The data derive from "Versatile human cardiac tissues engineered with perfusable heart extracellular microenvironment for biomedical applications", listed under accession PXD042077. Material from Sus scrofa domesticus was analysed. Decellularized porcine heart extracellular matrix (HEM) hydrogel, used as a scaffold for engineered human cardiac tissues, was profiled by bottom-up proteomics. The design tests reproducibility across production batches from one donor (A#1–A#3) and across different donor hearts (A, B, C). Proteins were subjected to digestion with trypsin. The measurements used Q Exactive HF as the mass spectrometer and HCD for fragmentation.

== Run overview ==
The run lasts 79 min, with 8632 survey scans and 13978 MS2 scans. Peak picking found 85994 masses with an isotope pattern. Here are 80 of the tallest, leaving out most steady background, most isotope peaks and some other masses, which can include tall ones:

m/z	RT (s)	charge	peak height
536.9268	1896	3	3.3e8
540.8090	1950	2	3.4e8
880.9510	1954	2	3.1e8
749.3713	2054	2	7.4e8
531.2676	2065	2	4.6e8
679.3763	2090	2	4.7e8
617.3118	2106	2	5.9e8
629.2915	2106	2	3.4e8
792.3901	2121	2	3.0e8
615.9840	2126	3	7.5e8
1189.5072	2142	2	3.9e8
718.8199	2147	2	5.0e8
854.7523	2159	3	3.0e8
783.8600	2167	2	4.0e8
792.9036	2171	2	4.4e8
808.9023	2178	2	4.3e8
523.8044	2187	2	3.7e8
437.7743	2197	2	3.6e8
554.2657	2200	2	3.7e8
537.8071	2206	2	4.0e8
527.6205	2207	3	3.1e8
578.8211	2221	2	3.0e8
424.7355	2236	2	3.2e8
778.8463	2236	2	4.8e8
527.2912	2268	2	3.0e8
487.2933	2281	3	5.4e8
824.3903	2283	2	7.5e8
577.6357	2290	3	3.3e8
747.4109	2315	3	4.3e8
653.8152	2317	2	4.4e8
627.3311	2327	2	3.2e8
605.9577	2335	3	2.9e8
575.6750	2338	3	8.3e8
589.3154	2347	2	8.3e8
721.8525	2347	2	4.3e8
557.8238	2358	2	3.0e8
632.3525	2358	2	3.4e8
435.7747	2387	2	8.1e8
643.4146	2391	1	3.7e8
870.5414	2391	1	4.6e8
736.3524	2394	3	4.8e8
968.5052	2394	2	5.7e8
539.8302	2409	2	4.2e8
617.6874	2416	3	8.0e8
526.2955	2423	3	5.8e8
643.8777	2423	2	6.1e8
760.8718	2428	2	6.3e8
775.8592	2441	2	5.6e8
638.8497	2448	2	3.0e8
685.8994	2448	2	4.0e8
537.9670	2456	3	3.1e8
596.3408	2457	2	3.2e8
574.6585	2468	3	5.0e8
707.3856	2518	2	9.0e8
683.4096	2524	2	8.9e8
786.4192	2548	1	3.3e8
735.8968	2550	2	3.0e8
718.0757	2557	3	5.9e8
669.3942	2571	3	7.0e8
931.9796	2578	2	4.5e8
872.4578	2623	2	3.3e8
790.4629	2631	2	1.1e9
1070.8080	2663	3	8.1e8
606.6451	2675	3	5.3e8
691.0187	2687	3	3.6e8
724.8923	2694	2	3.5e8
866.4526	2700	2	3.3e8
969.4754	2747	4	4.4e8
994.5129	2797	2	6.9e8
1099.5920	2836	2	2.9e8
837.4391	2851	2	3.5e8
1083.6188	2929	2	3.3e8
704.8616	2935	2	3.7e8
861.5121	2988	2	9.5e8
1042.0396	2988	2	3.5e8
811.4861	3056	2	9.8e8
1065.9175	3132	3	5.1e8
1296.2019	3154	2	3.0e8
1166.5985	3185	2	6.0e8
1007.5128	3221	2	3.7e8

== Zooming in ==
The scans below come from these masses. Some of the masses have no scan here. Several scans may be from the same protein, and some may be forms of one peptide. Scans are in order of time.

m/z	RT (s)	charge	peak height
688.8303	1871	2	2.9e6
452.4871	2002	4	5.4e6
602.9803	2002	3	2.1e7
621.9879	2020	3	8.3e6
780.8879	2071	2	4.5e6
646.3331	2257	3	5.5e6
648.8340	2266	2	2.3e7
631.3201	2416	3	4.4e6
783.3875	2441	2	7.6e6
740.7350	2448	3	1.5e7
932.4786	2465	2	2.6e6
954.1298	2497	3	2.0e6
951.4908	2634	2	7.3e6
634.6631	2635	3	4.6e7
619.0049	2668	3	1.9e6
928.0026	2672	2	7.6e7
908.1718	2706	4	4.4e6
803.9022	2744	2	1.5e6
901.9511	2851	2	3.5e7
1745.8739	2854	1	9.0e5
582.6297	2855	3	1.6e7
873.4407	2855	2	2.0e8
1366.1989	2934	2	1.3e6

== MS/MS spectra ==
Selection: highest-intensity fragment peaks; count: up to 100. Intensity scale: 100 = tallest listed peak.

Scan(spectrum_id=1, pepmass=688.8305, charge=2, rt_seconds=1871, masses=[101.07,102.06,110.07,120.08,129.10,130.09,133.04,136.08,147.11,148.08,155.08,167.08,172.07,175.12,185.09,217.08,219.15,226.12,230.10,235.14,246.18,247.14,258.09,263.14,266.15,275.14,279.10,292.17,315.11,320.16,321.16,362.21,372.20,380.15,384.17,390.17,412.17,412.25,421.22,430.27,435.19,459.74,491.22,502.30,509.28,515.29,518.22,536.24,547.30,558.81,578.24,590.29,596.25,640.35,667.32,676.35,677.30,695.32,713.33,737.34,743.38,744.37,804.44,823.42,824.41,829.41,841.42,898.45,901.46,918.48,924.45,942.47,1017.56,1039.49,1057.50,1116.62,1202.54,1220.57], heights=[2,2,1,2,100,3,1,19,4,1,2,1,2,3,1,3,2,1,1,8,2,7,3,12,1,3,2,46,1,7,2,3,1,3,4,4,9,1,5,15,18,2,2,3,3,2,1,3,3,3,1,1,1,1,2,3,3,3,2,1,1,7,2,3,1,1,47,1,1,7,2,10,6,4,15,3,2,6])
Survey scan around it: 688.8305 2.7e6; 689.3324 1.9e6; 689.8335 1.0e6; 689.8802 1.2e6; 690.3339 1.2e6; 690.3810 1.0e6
Assignment: [Carbamidomethyl]-VYDTPGPC[Carbamidomethyl]PSVK
Estimated confidence: 0.85
Lower-ranked matches: other - 0.15
From: Titin (A0A8D0P1X1)
Matched peaks:
- 129.10: a1
- 130.09: y1-NH3
- 133.04: immonium C(cam)
- 136.08: immonium Y
- 147.11: y1
- 155.08: internal PG
- 167.08: internal PS-H2O
- 185.09: internal PS
- 217.08: internal DT
- 230.10: internal PC[Carbamidomethyl]-CO
- 246.18: y2
- 258.09: internal PC[Carbamidomethyl]
- 279.10: internal YD
- 292.17: a2
- 315.11: internal GPC[Carbamidomethyl]
- 320.16: b2
- 380.15: internal YDT
- 412.17: internal PGPC[Carbamidomethyl]
- 412.25: y4-H2O
- 421.22: y8^2+
- 430.27: y4
- 435.19: b3
- 518.22: b4-H2O
- 536.24: b4
- 596.25: internal PGPC[Carbamidomethyl]PS
- 744.37: y7
- 823.42: y8-H2O
- 841.42: y8
- 942.47: y9
- 1039.49: y10-H2O
- 1057.50: y10
- 1220.57: y11

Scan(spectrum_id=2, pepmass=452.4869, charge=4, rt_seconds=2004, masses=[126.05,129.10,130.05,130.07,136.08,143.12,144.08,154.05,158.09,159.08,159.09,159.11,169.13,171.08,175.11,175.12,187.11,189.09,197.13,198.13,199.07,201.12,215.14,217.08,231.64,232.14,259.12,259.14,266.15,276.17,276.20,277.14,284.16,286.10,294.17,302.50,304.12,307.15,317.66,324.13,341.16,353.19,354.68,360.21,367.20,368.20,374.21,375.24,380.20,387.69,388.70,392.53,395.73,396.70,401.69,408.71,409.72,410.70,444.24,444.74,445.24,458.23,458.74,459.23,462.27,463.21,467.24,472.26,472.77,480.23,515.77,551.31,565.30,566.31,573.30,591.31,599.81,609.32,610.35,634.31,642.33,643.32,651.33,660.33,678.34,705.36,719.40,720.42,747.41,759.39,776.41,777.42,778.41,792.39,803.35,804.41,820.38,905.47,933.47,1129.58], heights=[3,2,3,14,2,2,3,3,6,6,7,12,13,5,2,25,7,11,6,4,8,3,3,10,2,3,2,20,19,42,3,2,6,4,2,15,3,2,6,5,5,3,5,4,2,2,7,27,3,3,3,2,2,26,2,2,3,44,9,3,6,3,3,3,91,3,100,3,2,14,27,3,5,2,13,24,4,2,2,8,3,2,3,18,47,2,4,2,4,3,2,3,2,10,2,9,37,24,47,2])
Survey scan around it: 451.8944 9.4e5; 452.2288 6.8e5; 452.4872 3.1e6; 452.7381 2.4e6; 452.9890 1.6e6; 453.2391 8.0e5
Assignment: DAHRPGWLPVSESVTR
Estimated confidence: 0.99
From: Titin (A0A8D0P1X1)
Matched peaks:
- 158.09: y1-NH3
- 159.08: a2
- 159.09: immonium W
- 159.11: internal VS-CO
- 169.13: internal PV-CO
- 175.12: y1
- 187.11: internal VS
- 189.09: internal SE-CO
- 197.13: internal PV
- 199.07: internal SE-H2O
- 201.12: internal VT
- 217.08: internal SE
- 231.64: y4^2+
- 259.14: y2-NH3
- 266.15: internal PVS-H2O
- 276.17: y2
- 284.16: internal PVS
- 286.10: internal SES-H2O
- 294.17: internal HR
- 304.12: internal SES
- 324.13: b3
- 341.16: internal PGW
- 375.24: y3
- 401.69: b7-H2O^2+
- 410.70: b7^2+
- 445.24: y4-NH3
- 458.23: b8-H2O^2+
- 458.74: b8-H2O^2+ 13C
- 462.27: y4
- 463.21: b4-NH3
- 467.24: b8^2+
- 480.23: b4
- 515.77: b9^2+
- 565.30: b10^2+
- 573.30: y5-H2O
- 591.31: y5
- 599.81: b11-H2O^2+
- 660.33: y6-H2O
- 678.34: y6
- 777.42: y7
- 792.39: a7
- 803.35: b7-NH3
- 820.38: b7
- 905.47: a8
- 933.47: b8
- 1129.58: b10

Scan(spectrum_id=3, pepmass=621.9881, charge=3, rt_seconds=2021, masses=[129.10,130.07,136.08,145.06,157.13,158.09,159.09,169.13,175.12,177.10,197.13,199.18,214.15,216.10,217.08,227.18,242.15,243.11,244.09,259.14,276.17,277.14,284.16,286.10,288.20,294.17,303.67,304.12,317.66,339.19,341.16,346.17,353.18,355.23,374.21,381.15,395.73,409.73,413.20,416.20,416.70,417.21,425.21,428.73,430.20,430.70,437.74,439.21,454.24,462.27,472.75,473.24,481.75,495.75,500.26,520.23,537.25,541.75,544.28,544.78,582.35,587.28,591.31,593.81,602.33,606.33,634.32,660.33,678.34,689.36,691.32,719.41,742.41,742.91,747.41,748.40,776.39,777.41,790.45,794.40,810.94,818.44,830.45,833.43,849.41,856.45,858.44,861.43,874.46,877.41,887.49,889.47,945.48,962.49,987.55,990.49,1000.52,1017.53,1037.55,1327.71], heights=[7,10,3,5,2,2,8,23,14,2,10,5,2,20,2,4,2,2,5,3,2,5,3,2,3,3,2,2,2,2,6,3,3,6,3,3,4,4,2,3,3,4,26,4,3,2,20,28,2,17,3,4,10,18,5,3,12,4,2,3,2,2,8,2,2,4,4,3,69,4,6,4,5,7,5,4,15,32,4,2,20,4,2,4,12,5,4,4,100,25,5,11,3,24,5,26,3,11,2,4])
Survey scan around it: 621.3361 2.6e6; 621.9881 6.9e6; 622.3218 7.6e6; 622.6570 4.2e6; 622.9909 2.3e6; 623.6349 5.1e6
Against scan 2, this peptide measures about 57.02 Da heavier. Shared peaks include scan 2's y1, y2, y4, y5, y6 and y7. Moved by the same mass, divided by the ion's charge: that scan's b3 to 381.15, b4 to 537.25, b7 to 877.41, b7^2+ to 439.21, b8 to 990.49.
Assignment: [Carbamidomethyl]-DAHRPGWLPVSESVTR
Estimated confidence: 0.75
Lower-ranked matches: other - 0.25
From: Titin (A0A8D0P1X1), if the peptide is right
Matched peaks:
- 145.06: a1
- 158.09: y1-NH3
- 159.09: immonium W
- 169.13: internal PV-CO
- 175.12: y1
- 197.13: internal PV
- 216.10: a2
- 217.08: internal SE
- 244.09: b2
- 259.14: y2-NH3
- 276.17: y2
- 284.16: internal PVS
- 286.10: internal SES-H2O
- 294.17: internal HR
- 304.12: internal SES
- 341.16: internal PGW
- 346.17: b6^2+
- 381.15: b3
- 413.20: internal PVSE
- 428.73: y8-H2O^2+
- 430.20: b7-H2O^2+
- 430.70: b7-NH3^2+
- 437.74: y8^2+
- 439.21: b7^2+
- 454.24: internal PGWL
- 462.27: y4
- 495.75: b8^2+
- 520.23: b4-NH3
- 537.25: b4
- 544.28: b9^2+
- 591.31: y5
- 593.81: b10^2+
- 660.33: y6-H2O
- 678.34: y6
- 691.32: b6
- 742.41: y13^2+
- 742.91: y13^2+ 13C
- 777.41: y7
- 810.94: y14^2+
- 849.41: a7
- 856.45: y8-H2O
- 874.46: y8
- 877.41: b7
- 962.49: a8
- 987.55: y9
- 990.49: b8
- 1327.71: y12

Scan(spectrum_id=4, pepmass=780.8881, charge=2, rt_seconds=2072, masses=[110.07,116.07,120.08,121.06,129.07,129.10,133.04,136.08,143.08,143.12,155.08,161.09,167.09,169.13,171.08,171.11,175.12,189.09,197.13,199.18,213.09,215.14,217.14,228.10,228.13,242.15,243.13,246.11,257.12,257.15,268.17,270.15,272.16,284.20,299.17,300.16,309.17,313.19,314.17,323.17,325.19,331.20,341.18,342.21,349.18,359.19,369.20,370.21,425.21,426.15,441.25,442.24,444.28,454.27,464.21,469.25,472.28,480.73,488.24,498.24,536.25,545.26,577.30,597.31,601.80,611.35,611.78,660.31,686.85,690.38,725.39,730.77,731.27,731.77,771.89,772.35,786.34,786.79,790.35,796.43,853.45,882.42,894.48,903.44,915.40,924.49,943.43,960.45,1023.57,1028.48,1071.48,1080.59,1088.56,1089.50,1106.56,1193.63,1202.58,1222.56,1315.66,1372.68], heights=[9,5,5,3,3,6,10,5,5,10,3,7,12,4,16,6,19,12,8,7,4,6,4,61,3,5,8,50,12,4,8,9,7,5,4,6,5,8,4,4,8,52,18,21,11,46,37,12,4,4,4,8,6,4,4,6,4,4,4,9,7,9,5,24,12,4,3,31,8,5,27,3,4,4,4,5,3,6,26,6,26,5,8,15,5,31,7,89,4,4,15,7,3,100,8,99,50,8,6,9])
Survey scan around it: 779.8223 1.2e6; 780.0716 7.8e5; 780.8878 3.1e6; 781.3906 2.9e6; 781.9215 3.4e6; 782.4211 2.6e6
Assignment: STGLIEGLEYEH[Carbamidomethyl]R
Estimated confidence: 0.75
Lower-ranked matches: other - 0.25
From: Titin (A0A8D0P1X1), if the peptide is right
Matched peaks:
- 110.07: immonium H
- 136.08: immonium Y
- 143.12: internal GL-CO
- 161.09: a2
- 171.08: b2-H2O
- 171.11: internal GL
- 175.12: y1
- 189.09: b2
- 215.14: internal IE-CO
- 228.10: b3-H2O
- 243.13: internal IE
- 246.11: b3
- 272.16: internal TGL
- 284.20: internal GLI
- 300.16: internal IEG
- 331.20: a4
- 341.18: b4-H2O
- 359.19: b4
- 369.20: y2
- 444.28: a5
- 454.27: b5-H2O
- 472.28: b5
- 480.73: y7^2+
- 498.24: y3
- 536.25: y8-H2O^2+
- 545.26: y8^2+
- 601.80: y9^2+
- 686.85: y11^2+
- 771.89: parent-H2O^2+
- 772.35: y5-H2O
- 790.35: y5
- 903.44: y6
- 943.43: y7-NH3
- 960.45: y7
- 1071.48: y8-H2O
- 1089.50: y8
- 1202.58: y9
- 1315.66: y10
- 1372.68: y11

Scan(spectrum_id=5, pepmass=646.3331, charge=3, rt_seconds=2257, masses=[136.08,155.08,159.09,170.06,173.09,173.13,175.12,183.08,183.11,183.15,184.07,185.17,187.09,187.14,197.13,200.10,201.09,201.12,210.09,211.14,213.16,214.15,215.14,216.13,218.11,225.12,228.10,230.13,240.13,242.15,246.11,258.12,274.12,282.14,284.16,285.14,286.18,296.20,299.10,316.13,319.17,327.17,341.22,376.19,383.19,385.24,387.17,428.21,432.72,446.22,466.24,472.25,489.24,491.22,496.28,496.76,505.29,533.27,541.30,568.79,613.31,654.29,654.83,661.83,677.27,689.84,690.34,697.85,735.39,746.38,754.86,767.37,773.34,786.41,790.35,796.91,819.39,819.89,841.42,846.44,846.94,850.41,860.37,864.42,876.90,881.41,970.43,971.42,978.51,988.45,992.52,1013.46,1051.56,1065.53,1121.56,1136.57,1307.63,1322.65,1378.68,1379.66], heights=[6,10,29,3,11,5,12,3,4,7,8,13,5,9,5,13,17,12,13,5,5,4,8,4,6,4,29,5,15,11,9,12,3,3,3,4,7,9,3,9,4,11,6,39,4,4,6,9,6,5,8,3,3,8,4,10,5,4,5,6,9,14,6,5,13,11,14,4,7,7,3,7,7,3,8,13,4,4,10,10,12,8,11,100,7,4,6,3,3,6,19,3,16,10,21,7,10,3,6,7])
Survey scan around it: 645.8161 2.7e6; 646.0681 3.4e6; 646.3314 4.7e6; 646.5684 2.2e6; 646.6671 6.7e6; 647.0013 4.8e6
Assignment: [Carbamidomethyl]-STVTLAWEKPLYDGGSR
Estimated confidence: 0.70
Lower-ranked matches: other - 0.30
From: Titin (A0A8D0P1X1), if the peptide is right
Matched peaks:
- 136.08: immonium Y
- 159.09: immonium W
- 173.13: internal TV-CO
- 175.12: y1
- 183.11: internal TV-H2O
- 183.15: internal PL-CO
- 187.14: internal TL-CO
- 197.13: internal TL-H2O
- 201.12: internal TV
- 211.14: internal PL
- 215.14: internal TL
- 218.11: a2
- 228.10: b2-H2O
- 230.13: internal AW-CO
- 246.11: b2
- 258.12: internal AW
- 286.18: internal TLA
- 316.13: internal WE
- 319.17: y3
- 327.17: b3-H2O
- 376.19: y4
- 385.24: internal VTLA
- 387.17: internal AWE
- 428.21: b4-H2O
- 432.72: y8^2+
- 446.22: b4
- 491.22: y5
- 496.76: y9^2+
- 541.30: b5-H2O
- 654.29: y6
- 689.84: y12^2+
- 690.34: y12^2+ 13C
- 746.38: y13^2+
- 767.37: y7
- 796.91: y14^2+
- 846.44: y15^2+
- 846.94: y15^2+ 13C
- 864.42: y8
- 992.52: y9
- 1121.56: y10
- 1307.63: y11
- 1378.68: y12

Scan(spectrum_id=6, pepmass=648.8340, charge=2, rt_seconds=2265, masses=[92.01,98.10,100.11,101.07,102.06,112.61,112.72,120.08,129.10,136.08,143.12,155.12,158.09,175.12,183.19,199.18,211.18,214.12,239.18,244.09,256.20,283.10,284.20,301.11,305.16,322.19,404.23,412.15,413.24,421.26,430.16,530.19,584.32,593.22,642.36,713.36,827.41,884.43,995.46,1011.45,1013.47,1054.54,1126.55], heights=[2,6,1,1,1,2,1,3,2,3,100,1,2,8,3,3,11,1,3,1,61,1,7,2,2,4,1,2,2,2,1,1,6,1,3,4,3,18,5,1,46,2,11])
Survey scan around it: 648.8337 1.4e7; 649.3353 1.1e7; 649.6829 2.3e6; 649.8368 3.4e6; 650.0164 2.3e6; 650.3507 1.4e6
Assignment: [Carbamidomethyl]-LIEGNEYVFR
Estimated confidence: 0.90
From: Titin (A0A8D0P1X1)
Matched peaks:
- 102.06: immonium E
- 120.08: immonium F
- 136.08: immonium Y
- 143.12: a1
- 158.09: y1-NH3
- 175.12: y1
- 244.09: internal NE
- 256.20: a2
- 283.10: internal EGN-H2O
- 284.20: b2
- 301.11: internal EGN
- 305.16: y2-NH3
- 322.19: y2
- 404.23: y3-NH3
- 413.24: b3
- 421.26: y3
- 430.16: internal EGNE
- 584.32: y4
- 827.41: y6
- 884.43: y7
- 995.46: y8-H2O
- 1013.47: y8
- 1126.55: y9

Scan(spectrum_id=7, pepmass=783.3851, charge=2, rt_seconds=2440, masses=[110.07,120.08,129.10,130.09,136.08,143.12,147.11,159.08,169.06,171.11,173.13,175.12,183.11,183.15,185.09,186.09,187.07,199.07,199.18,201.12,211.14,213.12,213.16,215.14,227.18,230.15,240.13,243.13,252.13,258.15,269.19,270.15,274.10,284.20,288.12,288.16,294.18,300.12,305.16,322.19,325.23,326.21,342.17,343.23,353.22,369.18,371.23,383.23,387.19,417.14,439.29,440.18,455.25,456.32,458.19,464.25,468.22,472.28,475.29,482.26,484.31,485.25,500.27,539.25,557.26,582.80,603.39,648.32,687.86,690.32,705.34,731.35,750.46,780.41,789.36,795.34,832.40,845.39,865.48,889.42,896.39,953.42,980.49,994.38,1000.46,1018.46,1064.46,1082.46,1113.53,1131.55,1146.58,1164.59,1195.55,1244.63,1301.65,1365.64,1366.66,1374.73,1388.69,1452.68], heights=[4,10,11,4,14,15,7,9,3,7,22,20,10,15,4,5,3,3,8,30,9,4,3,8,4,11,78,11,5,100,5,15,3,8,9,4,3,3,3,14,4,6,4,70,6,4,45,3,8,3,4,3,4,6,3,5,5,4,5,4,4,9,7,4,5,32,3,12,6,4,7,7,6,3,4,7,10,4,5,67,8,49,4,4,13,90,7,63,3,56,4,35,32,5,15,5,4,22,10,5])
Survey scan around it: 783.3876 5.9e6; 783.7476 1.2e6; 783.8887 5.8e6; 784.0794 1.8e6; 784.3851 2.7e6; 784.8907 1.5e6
Assignment: ISGLIEGTM[Oxidation]YYFR
Estimated confidence: 0.99
From: Titin (A0A8D0P1X1)
Matched peaks:
- 120.08: immonium F
- 136.08: immonium Y
- 143.12: internal GL-CO
- 159.08: internal GT
- 169.06: internal EG-H2O
- 171.11: internal GL
- 173.13: a2
- 175.12: y1
- 183.11: b2-H2O
- 187.07: internal EG
- 199.18: internal LI-CO
- 201.12: b2
- 215.14: internal IE-CO
- 227.18: internal LI
- 230.15: a3
- 240.13: b3-H2O
- 243.13: internal IE
- 258.15: b3
- 284.20: internal GLI
- 288.12: internal EGT
- 305.16: y2-NH3
- 322.19: y2
- 343.23: a4
- 353.22: b4-H2O
- 371.23: b4
- 456.32: a5
- 468.22: y3-NH3
- 484.31: b5
- 485.25: y3
- 648.32: y4
- 731.35: y5-CH4SO
- 795.34: y5
- 832.40: y6-CH4SO
- 889.42: y7-CH4SO
- 896.39: y6
- 953.42: y7
- 1018.46: y8-CH4SO
- 1064.46: y8-H2O
- 1082.46: y8
- 1131.55: y9-CH4SO
- 1195.55: y9
- 1244.63: y10-CH4SO
- 1301.65: y11-CH4SO
- 1388.69: y12-CH4SO
- 1452.68: y12

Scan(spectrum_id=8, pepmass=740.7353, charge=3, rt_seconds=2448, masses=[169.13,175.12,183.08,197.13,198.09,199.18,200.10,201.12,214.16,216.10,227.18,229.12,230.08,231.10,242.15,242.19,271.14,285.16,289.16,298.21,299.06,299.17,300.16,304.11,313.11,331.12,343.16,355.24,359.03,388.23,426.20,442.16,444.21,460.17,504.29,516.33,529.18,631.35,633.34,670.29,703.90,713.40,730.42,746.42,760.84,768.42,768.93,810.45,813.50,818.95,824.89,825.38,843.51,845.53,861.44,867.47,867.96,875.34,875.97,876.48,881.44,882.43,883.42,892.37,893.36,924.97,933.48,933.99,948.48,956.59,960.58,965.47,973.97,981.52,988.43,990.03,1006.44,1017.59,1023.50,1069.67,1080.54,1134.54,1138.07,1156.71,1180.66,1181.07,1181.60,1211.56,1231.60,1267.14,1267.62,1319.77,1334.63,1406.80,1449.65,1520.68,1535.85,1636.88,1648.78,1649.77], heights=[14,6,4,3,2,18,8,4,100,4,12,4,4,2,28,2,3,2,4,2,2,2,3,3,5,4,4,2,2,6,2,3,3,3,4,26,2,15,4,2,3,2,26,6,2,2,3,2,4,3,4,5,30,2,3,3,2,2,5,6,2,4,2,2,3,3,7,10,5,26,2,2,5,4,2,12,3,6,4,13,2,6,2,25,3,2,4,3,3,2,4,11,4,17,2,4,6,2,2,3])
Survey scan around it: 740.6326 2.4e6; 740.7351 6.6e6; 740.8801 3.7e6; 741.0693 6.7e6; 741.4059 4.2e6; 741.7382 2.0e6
Assignment: [Carbamidomethyl]-AIIDNTESYSLLIVDKVNR
Estimated confidence: 0.65
Lower-ranked matches: other - 0.35
From: Titin (A0A8D0P1X1), if the peptide is right
Matched peaks:
- 175.12: y1
- 198.09: internal NT-H2O
- 199.18: internal II-CO
- 201.12: internal SL
- 214.16: a2
- 216.10: internal NT
- 227.18: internal II
- 229.12: internal ID
- 230.08: internal DN
- 231.10: internal TE
- 242.15: b2
- 289.16: y2
- 313.11: internal DNT-H2O
- 331.12: internal DNT
- 343.16: internal IDN
- 355.24: b3
- 388.23: y3
- 444.21: internal IDNT
- 460.17: internal DNTE
- 516.33: y4
- 631.35: y5
- 703.90: y12^2+
- 713.40: y6-NH3
- 730.42: y6
- 768.42: y13^2+
- 768.93: y13^2+ 13C
- 818.95: y14^2+
- 843.51: y7
- 875.97: y15^2+
- 876.48: y15^2+ 13C
- 883.42: b8-H2O
- 924.97: y16-NH3^2+
- 933.48: y16^2+
- 933.99: y16^2+ 13C
- 956.59: y8
- 981.52: y17-NH3^2+
- 990.03: y17^2+
- 1069.67: y9
- 1156.71: y10
- 1319.77: y11
- 1406.80: y12
- 1535.85: y13
- 1636.88: y14

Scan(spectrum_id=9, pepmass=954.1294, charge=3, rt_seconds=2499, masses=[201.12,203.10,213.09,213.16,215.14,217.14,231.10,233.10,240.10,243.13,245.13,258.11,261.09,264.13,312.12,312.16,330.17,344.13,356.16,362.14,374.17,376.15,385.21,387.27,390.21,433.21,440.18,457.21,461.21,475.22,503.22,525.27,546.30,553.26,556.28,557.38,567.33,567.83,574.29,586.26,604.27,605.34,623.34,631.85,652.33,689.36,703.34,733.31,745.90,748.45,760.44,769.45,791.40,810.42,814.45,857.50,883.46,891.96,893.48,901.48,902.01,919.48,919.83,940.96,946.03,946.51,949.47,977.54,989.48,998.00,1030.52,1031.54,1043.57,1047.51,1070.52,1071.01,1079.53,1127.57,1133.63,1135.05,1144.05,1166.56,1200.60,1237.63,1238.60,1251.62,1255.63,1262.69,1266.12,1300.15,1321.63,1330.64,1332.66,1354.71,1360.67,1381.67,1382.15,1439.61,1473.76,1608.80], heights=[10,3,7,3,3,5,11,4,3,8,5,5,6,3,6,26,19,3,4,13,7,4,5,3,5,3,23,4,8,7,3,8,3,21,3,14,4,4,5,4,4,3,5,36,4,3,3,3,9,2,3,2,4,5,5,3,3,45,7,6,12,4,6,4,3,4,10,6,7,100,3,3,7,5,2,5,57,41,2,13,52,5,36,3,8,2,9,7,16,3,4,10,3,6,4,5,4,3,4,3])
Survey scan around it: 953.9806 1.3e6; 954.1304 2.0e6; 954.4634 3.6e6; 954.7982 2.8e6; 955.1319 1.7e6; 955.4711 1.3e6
Assignment: VTEMLEYPDYELDERYQEGILVR
Estimated confidence: 0.99
From: Titin (A0A8D0P1X1)
Matched peaks:
- 201.12: b2
- 203.10: internal TE-CO
- 213.09: internal PD
- 213.16: internal LV
- 215.14: internal LE-CO
- 217.14: internal ML-CO
- 231.10: internal TE
- 233.10: internal EM-CO
- 240.10: internal QE-H2O
- 243.13: internal LE
- 245.13: internal ML
- 258.11: internal QE
- 261.09: internal EM
- 312.16: b3-H2O
- 330.17: b3
- 344.13: internal TEM-H2O
- 356.16: internal EML-H2O
- 362.14: internal TEM
- 374.17: internal EML
- 376.15: internal YPD
- 387.27: y3
- 433.21: a4
- 461.21: b4
- 475.22: internal TEML
- 503.22: internal EMLE
- 546.30: a5
- 556.28: b5-H2O
- 557.38: y5
- 567.33: y9^2+
- 567.83: y9^2+ 13C
- 574.29: b5
- 623.34: y10-NH3^2+
- 631.85: y10^2+
- 689.36: y11^2+
- 703.34: b6
- 733.31: internal PDYELD
- 745.90: y12^2+
- 810.42: y13^2+
- 883.46: y14-NH3^2+
- 891.96: y14^2+
- 940.96: y15-NH3^2+
- 949.47: y15^2+
- 977.54: y8
- 989.48: y16-NH3^2+
- 998.00: y16^2+
- 1070.52: y17-H2O^2+
- 1071.01: y17-NH3^2+
- 1079.53: y17^2+
- 1135.05: y18-H2O^2+
- 1144.05: y18^2+
- 1200.60: y19^2+
- 1262.69: y10
- 1266.12: y20^2+
- 1321.63: y21-H2O^2+
- 1330.64: y21^2+
- 1473.76: y12-NH3

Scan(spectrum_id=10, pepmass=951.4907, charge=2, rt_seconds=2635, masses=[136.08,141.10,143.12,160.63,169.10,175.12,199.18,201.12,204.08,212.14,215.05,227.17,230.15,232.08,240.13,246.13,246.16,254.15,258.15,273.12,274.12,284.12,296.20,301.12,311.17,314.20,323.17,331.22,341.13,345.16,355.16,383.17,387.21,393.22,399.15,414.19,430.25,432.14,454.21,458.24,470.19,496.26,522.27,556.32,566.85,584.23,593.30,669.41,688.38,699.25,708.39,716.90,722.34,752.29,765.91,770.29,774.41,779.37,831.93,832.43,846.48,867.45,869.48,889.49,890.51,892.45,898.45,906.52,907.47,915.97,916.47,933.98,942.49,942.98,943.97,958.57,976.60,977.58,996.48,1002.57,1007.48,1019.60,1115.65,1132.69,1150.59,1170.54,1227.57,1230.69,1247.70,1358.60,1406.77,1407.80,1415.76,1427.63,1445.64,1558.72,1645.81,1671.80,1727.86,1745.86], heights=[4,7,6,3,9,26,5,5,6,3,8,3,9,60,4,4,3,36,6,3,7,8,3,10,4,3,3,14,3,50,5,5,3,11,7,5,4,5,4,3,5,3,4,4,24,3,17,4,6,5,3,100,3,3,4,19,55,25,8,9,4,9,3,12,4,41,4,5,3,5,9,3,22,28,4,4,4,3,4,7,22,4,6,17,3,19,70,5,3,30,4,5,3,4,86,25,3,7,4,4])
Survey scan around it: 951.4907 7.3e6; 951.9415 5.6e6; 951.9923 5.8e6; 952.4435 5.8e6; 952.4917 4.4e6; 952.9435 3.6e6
Assignment: APADDGGADILGYILERR
Estimated confidence: 0.99
From: Titin (A0A8D0P1X1)
Matched peaks:
- 136.08: immonium Y
- 141.10: a2
- 169.10: b2
- 175.12: y1
- 212.14: a3
- 240.13: b3
- 284.12: internal PAD
- 301.12: internal DGGA
- 331.22: y2
- 355.16: b4
- 399.15: internal PADD
- 470.19: b5
- 556.32: y4-NH3
- 566.85: y9^2+
- 584.23: b7
- 669.41: y5-NH3
- 688.38: y12^2+
- 708.39: y13-NH3^2+
- 716.90: y13^2+
- 752.29: b9-H2O
- 765.91: y14-NH3^2+
- 770.29: b9
- 774.41: y14^2+
- 831.93: y15^2+
- 832.43: y15^2+ 13C
- 867.45: y16^2+
- 889.49: y7-NH3
- 906.52: y7
- 907.47: y17-NH3^2+
- 915.97: y17^2+
- 916.47: y17^2+ 13C
- 942.49: parent-H2O^2+
- 942.98: parent-NH3^2+
- 1002.57: y8-NH3
- 1019.60: y8
- 1115.65: y9-NH3
- 1132.69: y9
- 1230.69: y10-NH3
- 1247.70: y10
- 1415.76: y13-NH3
- 1645.81: y15-NH3
- 1727.86: b17
Further peaks fit a co-eluting peptide: AC[Carbamidomethyl]LISMGYDLGEAEFAR, charge 2, m/z 951.94; its peaks: b2 232.08, y2 246.16, b3 345.16, y3 393.22, b4 458.24, y5 593.30, y6 722.34, y7 779.37, y8 892.45, y9 1007.48, y10 1170.54, y11 1227.57, y12 1358.60, y13 1445.64, y14 1558.72, y15 1671.80

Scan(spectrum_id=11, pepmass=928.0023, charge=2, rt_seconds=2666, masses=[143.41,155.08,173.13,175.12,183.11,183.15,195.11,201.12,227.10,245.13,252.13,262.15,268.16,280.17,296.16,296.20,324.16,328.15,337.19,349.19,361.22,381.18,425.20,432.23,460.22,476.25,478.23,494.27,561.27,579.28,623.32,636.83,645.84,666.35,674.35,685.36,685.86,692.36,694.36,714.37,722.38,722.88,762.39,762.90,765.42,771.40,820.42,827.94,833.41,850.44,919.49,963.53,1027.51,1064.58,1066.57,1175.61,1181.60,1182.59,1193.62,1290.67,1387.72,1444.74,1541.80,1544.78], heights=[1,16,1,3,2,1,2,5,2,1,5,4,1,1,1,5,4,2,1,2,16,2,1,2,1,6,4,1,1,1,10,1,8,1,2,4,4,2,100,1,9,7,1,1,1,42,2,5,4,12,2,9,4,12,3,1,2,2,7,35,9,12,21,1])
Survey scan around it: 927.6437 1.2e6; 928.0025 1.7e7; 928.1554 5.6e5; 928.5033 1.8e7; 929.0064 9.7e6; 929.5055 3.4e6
Assignment: ISIPGPPETLQVFDVSR
Estimated confidence: 0.99
From: Titin (A0A8D0P1X1)
Matched peaks:
- 155.08: internal PG
- 173.13: a2
- 175.12: y1
- 183.11: b2-H2O
- 195.11: internal PP
- 201.12: b2
- 227.10: internal PE
- 245.13: y2-NH3
- 252.13: internal PGP
- 262.15: y2
- 268.16: internal IPG
- 296.20: b3-H2O
- 324.16: internal PPE
- 328.15: internal PET
- 349.19: internal PGPP
- 361.22: y3
- 381.18: internal GPPE
- 425.20: internal PPET
- 476.25: y4
- 478.23: internal PGPPE
- 579.28: internal PGPPET
- 623.32: y5
- 636.83: y11-H2O^2+
- 645.84: y11^2+
- 666.35: internal PPETLQ
- 685.36: y12-H2O^2+
- 685.86: y12-H2O^2+ 13C
- 694.36: y12^2+
- 722.38: y6
- 722.88: y13^2+
- 762.90: y14-NH3^2+
- 771.40: y14^2+
- 827.94: y15^2+
- 833.41: y7-NH3
- 850.44: y7
- 919.49: parent-NH3^2+
- 963.53: y8
- 1064.58: y9
- 1175.61: y10-H2O
- 1193.62: y10
- 1290.67: y11
- 1387.72: y12
- 1444.74: y13
- 1541.80: y14

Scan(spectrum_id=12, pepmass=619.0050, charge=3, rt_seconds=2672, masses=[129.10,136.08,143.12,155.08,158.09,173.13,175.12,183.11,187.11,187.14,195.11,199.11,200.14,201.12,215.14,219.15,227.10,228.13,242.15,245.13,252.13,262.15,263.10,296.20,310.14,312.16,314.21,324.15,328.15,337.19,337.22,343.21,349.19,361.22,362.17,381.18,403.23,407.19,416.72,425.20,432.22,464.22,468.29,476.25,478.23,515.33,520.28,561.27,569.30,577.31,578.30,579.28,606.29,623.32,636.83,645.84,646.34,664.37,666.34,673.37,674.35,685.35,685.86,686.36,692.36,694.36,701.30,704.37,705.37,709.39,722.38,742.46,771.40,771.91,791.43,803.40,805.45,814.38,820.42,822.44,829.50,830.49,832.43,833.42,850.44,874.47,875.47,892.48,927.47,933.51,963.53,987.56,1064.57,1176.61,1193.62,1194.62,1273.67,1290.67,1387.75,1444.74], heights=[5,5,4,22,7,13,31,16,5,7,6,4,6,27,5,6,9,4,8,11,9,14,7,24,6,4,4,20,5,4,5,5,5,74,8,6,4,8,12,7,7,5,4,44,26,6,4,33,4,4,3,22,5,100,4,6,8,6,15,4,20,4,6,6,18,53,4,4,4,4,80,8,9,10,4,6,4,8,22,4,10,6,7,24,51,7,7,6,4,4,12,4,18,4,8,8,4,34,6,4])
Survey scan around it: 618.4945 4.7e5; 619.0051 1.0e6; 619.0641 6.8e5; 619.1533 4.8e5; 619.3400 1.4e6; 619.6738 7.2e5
Same neutral mass as scan 11, at another charge and at about the same time. The peaks in common include scan 11's y8, y9, y10, y11, y11^2+, y12^2+, y13 and y14^2+.
Assignment: ISIPGPPETLQVFDVSR
Estimated confidence: 0.99
From: Titin (A0A8D0P1X1)
Matched peaks:
- 155.08: internal PG
- 158.09: y1-NH3
- 173.13: a2
- 175.12: y1
- 183.11: b2-H2O
- 187.11: internal VS
- 187.14: internal TL-CO
- 195.11: internal PP
- 199.11: internal PE-CO
- 200.14: internal QV-CO
- 201.12: b2
- 215.14: internal TL
- 227.10: internal PE
- 228.13: internal QV
- 242.15: internal LQ
- 245.13: y2-NH3
- 252.13: internal PGP
- 262.15: y2
- 263.10: internal FD
- 296.20: b3-H2O
- 310.14: internal PET-H2O
- 312.16: y5^2+
- 314.21: b3
- 324.15: internal PPE
- 328.15: internal PET
- 343.21: y3-H2O
- 349.19: internal PGPP
- 361.22: y3
- 362.17: internal VFD
- 381.18: internal GPPE
- 416.72: y7-H2O^2+
- 425.20: internal PPET
- 468.29: b5
- 476.25: y4
- 478.23: internal PGPPE
- 579.28: internal PGPPET
- 606.29: y5-NH3
- 623.32: y5
- 636.83: y11-H2O^2+
- 645.84: y11^2+
- 646.34: y11^2+ 13C
- 666.34: internal PPETLQ
- 685.86: y12-NH3^2+
- 686.36: y12-NH3^2+ 13C
- 694.36: y12^2+
- 704.37: y6-H2O
- 722.38: y6
- 771.40: y14^2+
- 771.91: y14^2+ 13C
- 791.43: b8
- 832.43: y7-H2O
- 833.42: y7-NH3
- 850.44: y7
- 874.47: b9-H2O
- 875.47: b9-H2O 13C
- 892.48: b9
- 963.53: y8
- 987.56: b10-H2O
- 1064.57: y9
- 1193.62: y10
- 1194.62: y10 13C
- 1290.67: y11
- 1444.74: y13

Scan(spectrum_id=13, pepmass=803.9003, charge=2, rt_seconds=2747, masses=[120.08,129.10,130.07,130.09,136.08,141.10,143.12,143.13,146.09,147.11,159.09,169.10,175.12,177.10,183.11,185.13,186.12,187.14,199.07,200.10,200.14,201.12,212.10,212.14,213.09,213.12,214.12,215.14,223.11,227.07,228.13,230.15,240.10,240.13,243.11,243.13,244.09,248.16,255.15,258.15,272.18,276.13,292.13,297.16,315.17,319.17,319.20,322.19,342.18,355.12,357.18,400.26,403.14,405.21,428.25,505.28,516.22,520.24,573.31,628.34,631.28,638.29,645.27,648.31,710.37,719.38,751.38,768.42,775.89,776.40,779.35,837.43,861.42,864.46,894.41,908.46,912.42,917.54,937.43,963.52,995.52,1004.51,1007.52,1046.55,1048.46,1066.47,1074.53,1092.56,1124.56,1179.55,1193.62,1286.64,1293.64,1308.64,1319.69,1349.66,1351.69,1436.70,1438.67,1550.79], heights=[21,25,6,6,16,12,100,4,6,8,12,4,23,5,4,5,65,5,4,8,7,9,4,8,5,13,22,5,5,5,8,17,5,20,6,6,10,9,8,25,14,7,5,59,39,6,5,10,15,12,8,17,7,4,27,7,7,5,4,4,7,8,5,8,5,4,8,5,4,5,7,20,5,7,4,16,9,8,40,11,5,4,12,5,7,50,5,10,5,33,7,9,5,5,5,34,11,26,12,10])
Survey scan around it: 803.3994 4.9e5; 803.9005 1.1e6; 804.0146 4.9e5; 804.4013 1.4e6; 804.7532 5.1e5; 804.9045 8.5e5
Compared with scan 7, this peptide measures about 41.03 Da heavier. Recurring here: that scan's y1, y2 and y4. Moved by the same mass: that scan's y6 to 937.43 (y7 here).
Assignment: [Carbamidomethyl]-ISGLIEGTMYYFR
Estimated confidence: 0.85
Lower-ranked matches: other - 0.15
From: Titin (A0A8D0P1X1)
Matched peaks:
- 120.08: immonium F
- 136.08: immonium Y
- 143.12: a1
- 175.12: y1
- 215.14: internal IE-CO
- 230.15: a2
- 240.13: b2-H2O
- 243.13: internal IE
- 258.15: b2
- 297.16: b3-H2O
- 315.17: b3
- 322.19: y2
- 400.26: a4
- 428.25: b4
- 648.31: y4
- 779.35: y5
- 937.43: y7
- 1048.46: y8-H2O
- 1066.47: y8
- 1179.55: y9
- 1349.66: y11
- 1436.70: y12

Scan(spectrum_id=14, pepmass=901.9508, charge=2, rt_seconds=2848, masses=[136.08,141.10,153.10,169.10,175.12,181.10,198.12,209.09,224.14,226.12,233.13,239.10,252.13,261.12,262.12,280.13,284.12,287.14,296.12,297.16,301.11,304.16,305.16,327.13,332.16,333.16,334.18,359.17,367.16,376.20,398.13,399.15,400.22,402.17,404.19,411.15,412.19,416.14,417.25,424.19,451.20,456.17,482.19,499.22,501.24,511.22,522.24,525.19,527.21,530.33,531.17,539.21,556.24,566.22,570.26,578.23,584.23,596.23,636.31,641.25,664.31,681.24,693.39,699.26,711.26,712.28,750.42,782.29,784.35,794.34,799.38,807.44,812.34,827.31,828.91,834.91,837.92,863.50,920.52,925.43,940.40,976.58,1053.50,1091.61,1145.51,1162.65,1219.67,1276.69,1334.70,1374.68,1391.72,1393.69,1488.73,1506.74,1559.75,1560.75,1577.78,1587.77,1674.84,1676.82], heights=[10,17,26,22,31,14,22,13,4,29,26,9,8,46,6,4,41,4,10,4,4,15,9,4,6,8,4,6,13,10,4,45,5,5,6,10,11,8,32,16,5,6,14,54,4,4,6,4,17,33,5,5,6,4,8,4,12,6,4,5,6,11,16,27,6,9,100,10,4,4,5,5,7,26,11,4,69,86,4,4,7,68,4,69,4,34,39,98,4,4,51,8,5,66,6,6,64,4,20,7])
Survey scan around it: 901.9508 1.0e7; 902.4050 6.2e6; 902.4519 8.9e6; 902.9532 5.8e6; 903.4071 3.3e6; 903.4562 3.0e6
Assignment: [Carbamidomethyl]-APADDGGADILGYILER
Estimated confidence: 0.55
Lower-ranked matches: other - 0.45
From: Titin (A0A8D0P1X1), if the peptide is right
Matched peaks:
- 136.08: immonium Y
- 141.10: internal PA-CO
- 169.10: internal PA
- 175.12: y1
- 198.12: a2
- 226.12: b2
- 284.12: internal PAD
- 287.14: y2-NH3
- 297.16: b3
- 301.11: internal DGGA
- 304.16: y2
- 334.18: internal LGY
- 399.15: internal PADD
- 400.22: y3-NH3
- 412.19: b4
- 417.25: y3
- 456.17: internal PADDG
- 527.21: b5
- 530.33: y4
- 566.22: b6-H2O
- 584.23: b6
- 641.25: b7
- 693.39: y5
- 712.28: b8
- 750.42: y6
- 827.31: b9
- 828.91: y16-H2O^2+
- 837.92: y16^2+
- 863.50: y7
- 940.40: b10
- 976.58: y8
- 1091.61: y9
- 1162.65: y10
- 1219.67: y11
- 1276.69: y12
- 1374.68: y13-NH3
- 1391.72: y13
- 1488.73: y14-H2O
- 1506.74: y14
- 1560.75: y15-NH3
- 1577.78: y15
- 1674.84: y16

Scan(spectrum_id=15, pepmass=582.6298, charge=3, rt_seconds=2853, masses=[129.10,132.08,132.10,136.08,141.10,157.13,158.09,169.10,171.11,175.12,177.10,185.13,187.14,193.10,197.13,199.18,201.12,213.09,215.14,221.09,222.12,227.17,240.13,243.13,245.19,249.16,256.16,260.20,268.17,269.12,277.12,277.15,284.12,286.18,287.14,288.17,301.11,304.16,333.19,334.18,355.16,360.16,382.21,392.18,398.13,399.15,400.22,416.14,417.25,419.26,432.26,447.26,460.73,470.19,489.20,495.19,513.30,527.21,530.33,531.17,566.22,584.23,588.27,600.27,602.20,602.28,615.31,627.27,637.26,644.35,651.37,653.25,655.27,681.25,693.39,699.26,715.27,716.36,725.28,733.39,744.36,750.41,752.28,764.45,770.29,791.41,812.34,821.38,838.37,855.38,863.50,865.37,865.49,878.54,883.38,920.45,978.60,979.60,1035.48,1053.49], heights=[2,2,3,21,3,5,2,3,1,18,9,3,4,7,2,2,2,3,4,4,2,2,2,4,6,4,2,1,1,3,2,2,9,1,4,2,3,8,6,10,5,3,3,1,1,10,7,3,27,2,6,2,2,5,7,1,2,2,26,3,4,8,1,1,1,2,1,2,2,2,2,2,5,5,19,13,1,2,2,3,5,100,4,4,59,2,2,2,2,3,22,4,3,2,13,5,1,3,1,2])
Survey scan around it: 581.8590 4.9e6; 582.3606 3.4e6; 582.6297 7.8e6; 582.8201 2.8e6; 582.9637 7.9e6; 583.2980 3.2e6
Compared with scan 10, the neutral mass is about 156.10 Da lighter. Recurring here: that scan's b2, b3, b4, b5, b7, b9 and y1. Shifted by that mass: that scan's y7 to 750.41 (y6 here), y8 to 863.50 (y7 here).
Assignment: APADDGGADILGYILER
Estimated confidence: 0.99
From: Titin (A0A8D0P1X1)
Matched peaks:
- 136.08: immonium Y
- 141.10: a2
- 158.09: y1-NH3
- 169.10: b2
- 171.11: internal LG
- 175.12: y1
- 193.10: internal GY-CO
- 199.18: internal IL-CO
- 215.14: internal LE-CO
- 221.09: internal GY
- 222.12: b3-H2O
- 227.17: internal IL
- 240.13: b3
- 243.13: internal LE
- 249.16: internal YI-CO
- 277.15: internal YI
- 284.12: internal PAD
- 287.14: y2-NH3
- 301.11: internal DGGA
- 304.16: y2
- 334.18: internal LGY
- 355.16: b4
- 399.15: internal PADD
- 400.22: y3-NH3
- 417.25: y3
- 447.26: internal ILGY
- 470.19: b5
- 513.30: y4-NH3
- 527.21: b6
- 530.33: y4
- 566.22: b7-H2O
- 584.23: b7
- 627.27: a8
- 637.26: b8-H2O
- 655.27: b8
- 693.39: y5
- 733.39: y6-NH3
- 750.41: y6
- 752.28: b9-H2O
- 770.29: b9
- 855.38: a10
- 863.50: y7
- 865.37: b10-H2O
- 883.38: b10
- 1035.48: b12-H2O
- 1053.49: b12

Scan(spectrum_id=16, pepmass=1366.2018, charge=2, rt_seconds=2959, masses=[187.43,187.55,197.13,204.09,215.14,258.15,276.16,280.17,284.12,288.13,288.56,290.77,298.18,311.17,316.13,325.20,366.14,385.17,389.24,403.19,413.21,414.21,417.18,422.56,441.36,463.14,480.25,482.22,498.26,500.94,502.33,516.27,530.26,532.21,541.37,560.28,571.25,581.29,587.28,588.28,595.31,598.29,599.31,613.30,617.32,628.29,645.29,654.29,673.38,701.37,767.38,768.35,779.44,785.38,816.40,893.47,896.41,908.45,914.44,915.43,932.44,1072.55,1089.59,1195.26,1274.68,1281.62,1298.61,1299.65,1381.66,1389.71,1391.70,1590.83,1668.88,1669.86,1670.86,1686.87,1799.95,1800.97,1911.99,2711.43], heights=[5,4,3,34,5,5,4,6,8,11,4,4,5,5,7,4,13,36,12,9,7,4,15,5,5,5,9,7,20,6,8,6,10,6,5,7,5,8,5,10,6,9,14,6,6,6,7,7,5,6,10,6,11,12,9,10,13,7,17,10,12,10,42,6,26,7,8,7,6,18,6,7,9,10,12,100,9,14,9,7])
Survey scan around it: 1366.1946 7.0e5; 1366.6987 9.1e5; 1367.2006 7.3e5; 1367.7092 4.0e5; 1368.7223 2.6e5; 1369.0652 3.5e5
Assignment: DSVTITWEIPTVDGGAPVNNYIIEK
Estimated confidence: 0.99
From: Titin (A0A8D0P1X1)
Matched peaks:
- 197.13: internal PV
- 215.14: internal TI
- 258.15: y2-H2O
- 276.16: y2
- 280.17: internal PTV-H2O
- 284.12: b3-H2O
- 288.13: internal TW
- 298.18: internal PTV
- 311.17: internal PVN
- 316.13: internal WE
- 385.17: b4-H2O
- 389.24: y3
- 403.19: b4
- 413.21: internal PTVD
- 417.18: internal TWE
- 498.26: b5-H2O
- 502.33: y4
- 516.27: b5
- 530.26: internal ITWE
- 588.28: internal PVNNY
- 599.31: b6-H2O
- 617.32: b6
- 701.37: internal PVNNYI
- 779.44: y6
- 785.38: b7-H2O
- 893.47: y7
- 914.44: b8-H2O
- 932.44: b8
- 1089.59: y9
- 1274.68: y12
- 1389.71: y13
- 1668.88: y16-H2O
- 1669.86: y16-NH3
- 1670.86: y16-NH3 13C
- 1686.87: y16
- 1799.95: y17
- 1911.99: y18-NH3

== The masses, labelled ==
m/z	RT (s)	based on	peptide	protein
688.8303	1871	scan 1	[Carbamidomethyl]-VYDTPGPC[Carbamidomethyl]PSVK	Titin (A0A8D0P1X1)
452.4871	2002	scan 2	DAHRPGWLPVSESVTR	Titin (A0A8D0P1X1)
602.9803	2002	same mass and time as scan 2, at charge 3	DAHRPGWLPVSESVTR	Titin (A0A8D0P1X1)
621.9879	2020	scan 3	[Carbamidomethyl]-DAHRPGWLPVSESVTR (uncertain)	Titin (A0A8D0P1X1), if the peptide is right
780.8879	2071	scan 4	STGLIEGLEYEH[Carbamidomethyl]R (uncertain)	Titin (A0A8D0P1X1), if the peptide is right
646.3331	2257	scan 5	[Carbamidomethyl]-STVTLAWEKPLYDGGSR (uncertain)	Titin (A0A8D0P1X1), if the peptide is right
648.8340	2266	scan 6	[Carbamidomethyl]-LIEGNEYVFR	Titin (A0A8D0P1X1)
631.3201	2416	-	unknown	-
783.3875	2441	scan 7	ISGLIEGTM[Oxidation]YYFR	Titin (A0A8D0P1X1)
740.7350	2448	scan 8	[Carbamidomethyl]-AIIDNTESYSLLIVDKVNR (uncertain)	Titin (A0A8D0P1X1), if the peptide is right
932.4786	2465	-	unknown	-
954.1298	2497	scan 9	VTEMLEYPDYELDERYQEGILVR	Titin (A0A8D0P1X1)
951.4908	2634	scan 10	APADDGGADILGYILERR	Titin (A0A8D0P1X1)
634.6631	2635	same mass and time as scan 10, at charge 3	APADDGGADILGYILERR	Titin (A0A8D0P1X1)
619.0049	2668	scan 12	ISIPGPPETLQVFDVSR	Titin (A0A8D0P1X1)
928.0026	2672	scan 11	ISIPGPPETLQVFDVSR	Titin (A0A8D0P1X1)
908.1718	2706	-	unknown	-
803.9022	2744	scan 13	[Carbamidomethyl]-ISGLIEGTMYYFR	Titin (A0A8D0P1X1)
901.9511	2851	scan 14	[Carbamidomethyl]-APADDGGADILGYILER (uncertain)	Titin (A0A8D0P1X1), if the peptide is right
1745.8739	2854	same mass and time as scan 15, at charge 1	APADDGGADILGYILER	Titin (A0A8D0P1X1)
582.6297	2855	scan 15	APADDGGADILGYILER	Titin (A0A8D0P1X1)
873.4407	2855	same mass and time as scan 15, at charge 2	APADDGGADILGYILER	Titin (A0A8D0P1X1)
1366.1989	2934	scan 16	DSVTITWEIPTVDGGAPVNNYIIEK	Titin (A0A8D0P1X1)

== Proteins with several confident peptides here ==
- Scans 1, 2, 6, 7, 9, 10, 11, 12, 13, 15 and 16: 9 peptides of Titin (A0A8D0P1X1). These scans cover residues 23142-23153, 23160-23184, 23206-23218, 23481-23496, 23504-23513, 23537-23553, 23735-23757 and 23859-23876 of its 27034 residues. Scans 3, 4, 5, 8 and 14 may belong here too.